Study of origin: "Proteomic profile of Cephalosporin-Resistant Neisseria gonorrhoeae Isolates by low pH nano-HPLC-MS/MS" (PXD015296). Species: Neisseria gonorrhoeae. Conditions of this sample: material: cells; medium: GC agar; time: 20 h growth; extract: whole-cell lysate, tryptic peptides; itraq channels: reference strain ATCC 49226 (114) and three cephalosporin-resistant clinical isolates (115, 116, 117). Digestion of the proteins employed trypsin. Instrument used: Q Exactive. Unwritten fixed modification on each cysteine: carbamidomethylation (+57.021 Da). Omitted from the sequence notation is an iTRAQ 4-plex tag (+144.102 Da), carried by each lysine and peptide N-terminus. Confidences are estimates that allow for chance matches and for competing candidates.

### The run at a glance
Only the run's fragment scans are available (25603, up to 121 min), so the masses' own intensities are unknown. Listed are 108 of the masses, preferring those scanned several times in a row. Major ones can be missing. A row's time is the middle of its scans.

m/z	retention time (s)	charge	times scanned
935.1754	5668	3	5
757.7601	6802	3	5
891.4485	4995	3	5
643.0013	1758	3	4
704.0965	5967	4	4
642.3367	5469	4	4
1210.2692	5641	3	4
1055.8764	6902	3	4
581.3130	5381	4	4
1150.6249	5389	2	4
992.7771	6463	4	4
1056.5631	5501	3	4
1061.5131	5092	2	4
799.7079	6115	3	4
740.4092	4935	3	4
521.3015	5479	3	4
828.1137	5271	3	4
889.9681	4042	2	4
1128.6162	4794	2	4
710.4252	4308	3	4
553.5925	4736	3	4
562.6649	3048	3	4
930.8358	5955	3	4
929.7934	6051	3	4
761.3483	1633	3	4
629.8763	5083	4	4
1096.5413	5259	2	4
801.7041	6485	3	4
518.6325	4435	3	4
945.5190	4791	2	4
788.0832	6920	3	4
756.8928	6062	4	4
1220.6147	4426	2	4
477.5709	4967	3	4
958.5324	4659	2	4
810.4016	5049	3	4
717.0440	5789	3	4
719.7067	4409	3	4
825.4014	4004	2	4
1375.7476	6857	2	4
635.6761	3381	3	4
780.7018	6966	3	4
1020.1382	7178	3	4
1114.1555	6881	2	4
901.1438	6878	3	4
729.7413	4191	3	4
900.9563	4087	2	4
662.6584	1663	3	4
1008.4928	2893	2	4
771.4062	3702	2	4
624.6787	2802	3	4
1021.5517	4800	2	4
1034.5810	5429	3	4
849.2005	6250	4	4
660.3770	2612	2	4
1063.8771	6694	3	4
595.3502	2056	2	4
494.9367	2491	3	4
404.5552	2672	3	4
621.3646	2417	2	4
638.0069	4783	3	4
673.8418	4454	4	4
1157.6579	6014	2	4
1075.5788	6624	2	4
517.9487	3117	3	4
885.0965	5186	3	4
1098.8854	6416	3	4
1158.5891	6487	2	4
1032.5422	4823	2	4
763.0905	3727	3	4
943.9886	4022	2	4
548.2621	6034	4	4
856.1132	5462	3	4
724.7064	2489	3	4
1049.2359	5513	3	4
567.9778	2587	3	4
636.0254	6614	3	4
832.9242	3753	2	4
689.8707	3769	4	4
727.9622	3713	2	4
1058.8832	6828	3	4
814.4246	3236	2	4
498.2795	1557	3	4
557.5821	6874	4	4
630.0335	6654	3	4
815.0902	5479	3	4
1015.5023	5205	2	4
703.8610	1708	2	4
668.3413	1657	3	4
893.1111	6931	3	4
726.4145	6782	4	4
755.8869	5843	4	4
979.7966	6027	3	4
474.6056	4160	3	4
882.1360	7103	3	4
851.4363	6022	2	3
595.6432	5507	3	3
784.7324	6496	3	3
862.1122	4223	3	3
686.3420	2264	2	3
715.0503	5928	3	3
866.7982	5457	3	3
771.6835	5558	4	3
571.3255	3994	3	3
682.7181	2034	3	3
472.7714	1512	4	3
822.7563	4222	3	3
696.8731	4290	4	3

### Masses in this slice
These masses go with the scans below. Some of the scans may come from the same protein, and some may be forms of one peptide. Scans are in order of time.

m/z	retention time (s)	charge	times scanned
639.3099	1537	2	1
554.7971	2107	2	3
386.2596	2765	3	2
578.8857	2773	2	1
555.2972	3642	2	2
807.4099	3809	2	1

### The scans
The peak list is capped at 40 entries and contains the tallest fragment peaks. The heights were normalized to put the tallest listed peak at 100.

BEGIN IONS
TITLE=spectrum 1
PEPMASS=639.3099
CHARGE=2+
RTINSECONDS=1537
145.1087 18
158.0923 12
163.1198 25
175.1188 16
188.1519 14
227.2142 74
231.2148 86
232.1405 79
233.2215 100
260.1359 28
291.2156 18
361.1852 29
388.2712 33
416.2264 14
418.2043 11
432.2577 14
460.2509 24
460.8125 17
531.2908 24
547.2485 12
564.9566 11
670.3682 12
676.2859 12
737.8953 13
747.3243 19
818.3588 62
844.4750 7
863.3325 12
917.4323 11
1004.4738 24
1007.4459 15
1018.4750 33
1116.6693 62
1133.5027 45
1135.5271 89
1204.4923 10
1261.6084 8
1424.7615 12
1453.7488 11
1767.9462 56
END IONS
Sequence: DTVAAEEADGR
Confidence: 99%
Peaks accounted for: 175.1188 [y1] | 232.1405 [y2] | 418.2043 [y4] | 547.2485 [y5] | 676.2859 [y6] | 747.3243 [y7] | 818.3588 [y8] | 917.4323 [y9] | 1018.4750 [y10] | 260.1359 [b1] | 361.1852 [b2] | 460.2509 [b3] | 531.2908 [b4] | 158.0923 [y1-NH3] | 432.2577 [a3] | 145.1087 [tag ion]

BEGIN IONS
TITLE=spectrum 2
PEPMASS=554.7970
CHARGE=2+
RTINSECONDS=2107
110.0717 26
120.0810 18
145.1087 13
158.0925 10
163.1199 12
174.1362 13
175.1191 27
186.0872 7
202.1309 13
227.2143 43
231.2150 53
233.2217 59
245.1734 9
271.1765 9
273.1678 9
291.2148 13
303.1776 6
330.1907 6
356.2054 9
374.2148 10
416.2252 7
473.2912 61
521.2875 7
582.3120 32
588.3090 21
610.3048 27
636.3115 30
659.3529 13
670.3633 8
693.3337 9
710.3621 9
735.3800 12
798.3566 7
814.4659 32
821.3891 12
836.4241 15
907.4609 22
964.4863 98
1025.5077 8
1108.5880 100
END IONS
Sequence: GATFDGQIR
Confidence: 99%
Peaks accounted for: 175.1191 [y1] | 473.2912 [y4] | 588.3090 [y5] | 735.3800 [y6] | 836.4241 [y7] | 907.4609 [y8] | 202.1309 [b1] | 273.1678 [b2] | 374.2148 [b3] | 521.2875 [b4] | 636.3115 [b5] | 693.3337 [b6] | 821.3891 [b7] | 158.0925 [y1-NH3] | 271.1765 [y2-NH3] | 356.2054 [b3-H2O] | 174.1362 [a1] | 245.1734 [a2] | 1108.5880 [parent] | 120.0810 [Imm-F] | 145.1087 [tag ion]

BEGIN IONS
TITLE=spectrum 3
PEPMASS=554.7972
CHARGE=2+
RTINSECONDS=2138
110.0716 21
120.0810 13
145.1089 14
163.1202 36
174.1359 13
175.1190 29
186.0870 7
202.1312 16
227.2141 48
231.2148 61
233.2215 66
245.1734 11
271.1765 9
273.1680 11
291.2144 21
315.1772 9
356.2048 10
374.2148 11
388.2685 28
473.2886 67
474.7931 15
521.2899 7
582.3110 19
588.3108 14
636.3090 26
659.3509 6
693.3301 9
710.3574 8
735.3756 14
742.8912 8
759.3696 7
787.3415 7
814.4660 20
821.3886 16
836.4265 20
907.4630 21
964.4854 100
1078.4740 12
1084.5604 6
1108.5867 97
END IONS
The same precursor as scan 2. Recurring here: scan 2's b6, b7, y1, y4, y5, y6, y7 and y8.
Sequence: GATFDGQIR
Confidence: 99%
Peaks accounted for: 175.1190 [y1] | 473.2886 [y4] | 588.3108 [y5] | 735.3756 [y6] | 836.4265 [y7] | 907.4630 [y8] | 202.1312 [b1] | 273.1680 [b2] | 374.2148 [b3] | 521.2899 [b4] | 636.3090 [b5] | 693.3301 [b6] | 821.3886 [b7] | 271.1765 [y2-NH3] | 356.2048 [b3-H2O] | 174.1359 [a1] | 245.1734 [a2] | 1108.5867 [parent] | 120.0810 [Imm-F] | 145.1089 [tag ion]

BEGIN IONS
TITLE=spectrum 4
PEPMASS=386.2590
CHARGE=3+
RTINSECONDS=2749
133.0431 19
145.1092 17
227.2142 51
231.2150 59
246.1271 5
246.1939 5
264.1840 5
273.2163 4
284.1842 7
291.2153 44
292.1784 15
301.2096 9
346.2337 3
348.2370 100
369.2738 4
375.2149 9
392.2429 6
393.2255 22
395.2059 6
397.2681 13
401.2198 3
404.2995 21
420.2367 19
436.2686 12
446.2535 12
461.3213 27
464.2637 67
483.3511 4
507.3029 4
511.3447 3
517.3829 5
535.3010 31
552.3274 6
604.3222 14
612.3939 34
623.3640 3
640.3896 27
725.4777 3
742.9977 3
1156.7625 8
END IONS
Sequence: RIPELLK
Confidence: 99%
Peaks accounted for: 291.2153 [y1] | 404.2995 [y2] | 517.3829 [y3] | 301.2096 [b1] | 511.3447 [b3] | 640.3896 [b4] | 397.2681 [b2-NH3] | 623.3640 [b4-NH3] | 273.2163 [a1] | 483.3511 [a3] | 612.3939 [a4] | 1156.7625 [parent] | 145.1092 [tag ion]

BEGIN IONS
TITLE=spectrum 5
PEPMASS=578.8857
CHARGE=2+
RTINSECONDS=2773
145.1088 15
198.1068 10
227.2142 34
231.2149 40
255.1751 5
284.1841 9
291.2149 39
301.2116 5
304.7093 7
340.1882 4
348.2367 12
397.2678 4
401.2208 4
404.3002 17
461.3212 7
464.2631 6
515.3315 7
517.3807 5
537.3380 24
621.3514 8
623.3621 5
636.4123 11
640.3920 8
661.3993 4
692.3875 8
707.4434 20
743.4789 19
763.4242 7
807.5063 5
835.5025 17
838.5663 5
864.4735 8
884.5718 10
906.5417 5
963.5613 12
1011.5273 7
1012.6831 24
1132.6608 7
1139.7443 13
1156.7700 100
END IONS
Same neutral mass as scan 4, in a different charge state and at about the same time. Shared peaks include scan 4's b1, b4, y1, y2 and y3.
Sequence: RIPELLK
Confidence: 99%
Peaks accounted for: 291.2149 [y1] | 404.3002 [y2] | 517.3807 [y3] | 743.4789 [y5] | 301.2116 [b1] | 640.3920 [b4] | 397.2678 [b2-NH3] | 623.3621 [b4-NH3] | 1156.7700 [parent] | 145.1088 [tag ion]
Probably mixed in: FTAACLGK (2+), giving 348.2367 [y2] | 461.3212 [y3] | 464.2631 [b3] | 621.3514 [y4] | 692.3875 [y5] | 763.4242 [y6] | 864.4735 [y7]

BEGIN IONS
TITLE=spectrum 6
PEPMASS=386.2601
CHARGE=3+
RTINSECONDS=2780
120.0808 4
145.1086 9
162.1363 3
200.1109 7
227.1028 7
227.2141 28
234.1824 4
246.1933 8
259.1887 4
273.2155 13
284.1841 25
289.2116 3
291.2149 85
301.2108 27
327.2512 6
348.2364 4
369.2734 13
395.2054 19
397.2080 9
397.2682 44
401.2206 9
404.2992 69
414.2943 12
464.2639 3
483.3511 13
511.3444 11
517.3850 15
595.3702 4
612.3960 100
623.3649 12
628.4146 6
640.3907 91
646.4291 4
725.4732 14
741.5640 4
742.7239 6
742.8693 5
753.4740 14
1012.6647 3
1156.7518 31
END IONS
Same neutral mass as scan 5, in a different charge state and at about the same time. Shared peaks include that scan's b1, b4, y1, y2 and y3.
Sequence: RIPELLK
Confidence: 99%
Peaks accounted for: 291.2149 [y1] | 404.2992 [y2] | 517.3850 [y3] | 646.4291 [y4] | 301.2108 [b1] | 414.2943 [b2] | 511.3444 [b3] | 640.3907 [b4] | 753.4740 [b5] | 628.4146 [y4-H2O] | 725.4732 [y5-H2O] | 397.2682 [b2-NH3] | 623.3649 [b4-NH3] | 273.2155 [a1] | 483.3511 [a3] | 612.3960 [a4] | 227.1028 [internal PE] | 145.1086 [tag ion]

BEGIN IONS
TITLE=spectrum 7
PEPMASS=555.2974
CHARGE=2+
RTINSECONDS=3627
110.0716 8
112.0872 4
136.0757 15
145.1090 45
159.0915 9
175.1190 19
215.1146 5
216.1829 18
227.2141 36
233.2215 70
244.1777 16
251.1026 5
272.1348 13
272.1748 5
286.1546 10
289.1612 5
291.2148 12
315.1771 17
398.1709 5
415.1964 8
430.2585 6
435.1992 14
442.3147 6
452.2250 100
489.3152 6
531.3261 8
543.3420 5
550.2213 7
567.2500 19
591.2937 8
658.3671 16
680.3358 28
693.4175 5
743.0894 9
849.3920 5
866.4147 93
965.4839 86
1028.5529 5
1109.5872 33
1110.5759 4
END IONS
Sequence: VWLDYGGR
Confidence: 99%
Peaks accounted for: 175.1190 [y1] | 289.1612 [y3] | 452.2250 [y4] | 567.2500 [y5] | 680.3358 [y6] | 866.4147 [y7] | 244.1777 [b1] | 430.2585 [b2] | 543.3420 [b3] | 658.3671 [b4] | 215.1146 [y2-NH3] | 272.1348 [y3-NH3] | 435.1992 [y4-NH3] | 550.2213 [y5-NH3] | 849.3920 [y7-NH3] | 216.1829 [a1] | 1109.5872 [parent] | 415.1964 [internal WLD] | 112.0872 [Imm-R-NH3] | 136.0757 [Imm-Y] | 159.0915 [Imm-W] | 145.1090 [tag ion]

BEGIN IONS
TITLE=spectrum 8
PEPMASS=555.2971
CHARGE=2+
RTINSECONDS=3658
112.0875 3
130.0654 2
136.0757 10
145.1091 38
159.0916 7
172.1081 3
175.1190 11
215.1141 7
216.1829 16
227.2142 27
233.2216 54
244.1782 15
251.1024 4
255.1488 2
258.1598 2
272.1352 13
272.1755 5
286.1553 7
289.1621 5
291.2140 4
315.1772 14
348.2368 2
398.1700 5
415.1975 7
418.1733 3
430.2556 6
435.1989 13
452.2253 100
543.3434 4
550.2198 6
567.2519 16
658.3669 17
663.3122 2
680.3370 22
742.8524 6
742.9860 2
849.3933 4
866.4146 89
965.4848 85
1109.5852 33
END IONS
Same precursor as scan 7. Shared peaks include that scan's b3, b4, y1, y3, y4, y5, y6 and y7.
Sequence: VWLDYGGR
Confidence: 99%
Peaks accounted for: 175.1190 [y1] | 289.1621 [y3] | 452.2253 [y4] | 567.2519 [y5] | 680.3370 [y6] | 866.4146 [y7] | 244.1782 [b1] | 430.2556 [b2] | 543.3434 [b3] | 658.3669 [b4] | 215.1141 [y2-NH3] | 272.1352 [y3-NH3] | 435.1989 [y4-NH3] | 663.3122 [y6-NH3] | 849.3933 [y7-NH3] | 216.1829 [a1] | 1109.5852 [parent] | 415.1975 [internal WLD] | 112.0875 [Imm-R-NH3] | 136.0757 [Imm-Y] | 159.0916 [Imm-W] | 145.1091 [tag ion]

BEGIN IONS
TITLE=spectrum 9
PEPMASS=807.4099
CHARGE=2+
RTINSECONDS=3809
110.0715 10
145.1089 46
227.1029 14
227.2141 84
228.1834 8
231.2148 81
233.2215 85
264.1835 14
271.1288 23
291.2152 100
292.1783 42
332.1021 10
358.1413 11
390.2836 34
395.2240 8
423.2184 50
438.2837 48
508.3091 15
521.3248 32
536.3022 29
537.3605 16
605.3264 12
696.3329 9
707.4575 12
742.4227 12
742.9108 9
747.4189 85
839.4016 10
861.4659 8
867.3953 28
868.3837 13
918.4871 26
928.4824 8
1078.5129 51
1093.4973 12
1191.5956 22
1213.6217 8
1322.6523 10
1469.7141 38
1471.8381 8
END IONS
Sequence: FMICGNPEMVK
Confidence: 99%
Peaks accounted for: 291.2152 [y1] | 390.2836 [y2] | 521.3248 [y3] | 747.4189 [y5] | 861.4659 [y6] | 918.4871 [y7] | 1078.5129 [y8] | 1191.5956 [y9] | 292.1783 [b1] | 423.2184 [b2] | 536.3022 [b3] | 696.3329 [b4] | 867.3953 [b6] | 1093.4973 [b8] | 264.1835 [a1] | 395.2240 [a2] | 508.3091 [a3] | 839.4016 [a6] | 227.1029 [internal PE] | 332.1021 [internal CGN] | 358.1413 [internal PEM] | 145.1089 [tag ion]

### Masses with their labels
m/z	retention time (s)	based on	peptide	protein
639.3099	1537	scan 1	DTVAAEEADGR	lptD
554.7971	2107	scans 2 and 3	GATFDGQIR	lptD
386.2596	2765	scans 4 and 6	RIPELLK	ferredoxin--NADP(+) reductase (A0A1D3H502)
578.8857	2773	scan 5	RIPELLK	ferredoxin--NADP(+) reductase (A0A1D3H502)
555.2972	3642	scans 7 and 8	VWLDYGGR	lptD
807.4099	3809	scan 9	FMICGNPEMVK	ferredoxin--NADP(+) reductase (A0A1D3H502)

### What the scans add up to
- Scans 1, 2, 3, 7 and 8: 3 peptides of LPS-assembly protein LptD (lptD, Q5F651). These scans cover residues 25-35, 297-305 and 380-387 of its 801 residues.
- Scans 4, 5, 6 and 9: 2 peptides of ferredoxin--NADP(+) reductase (fpr_2, A0A1D3H502). These scans cover residues 196-202 and 221-231 of its 259 residues.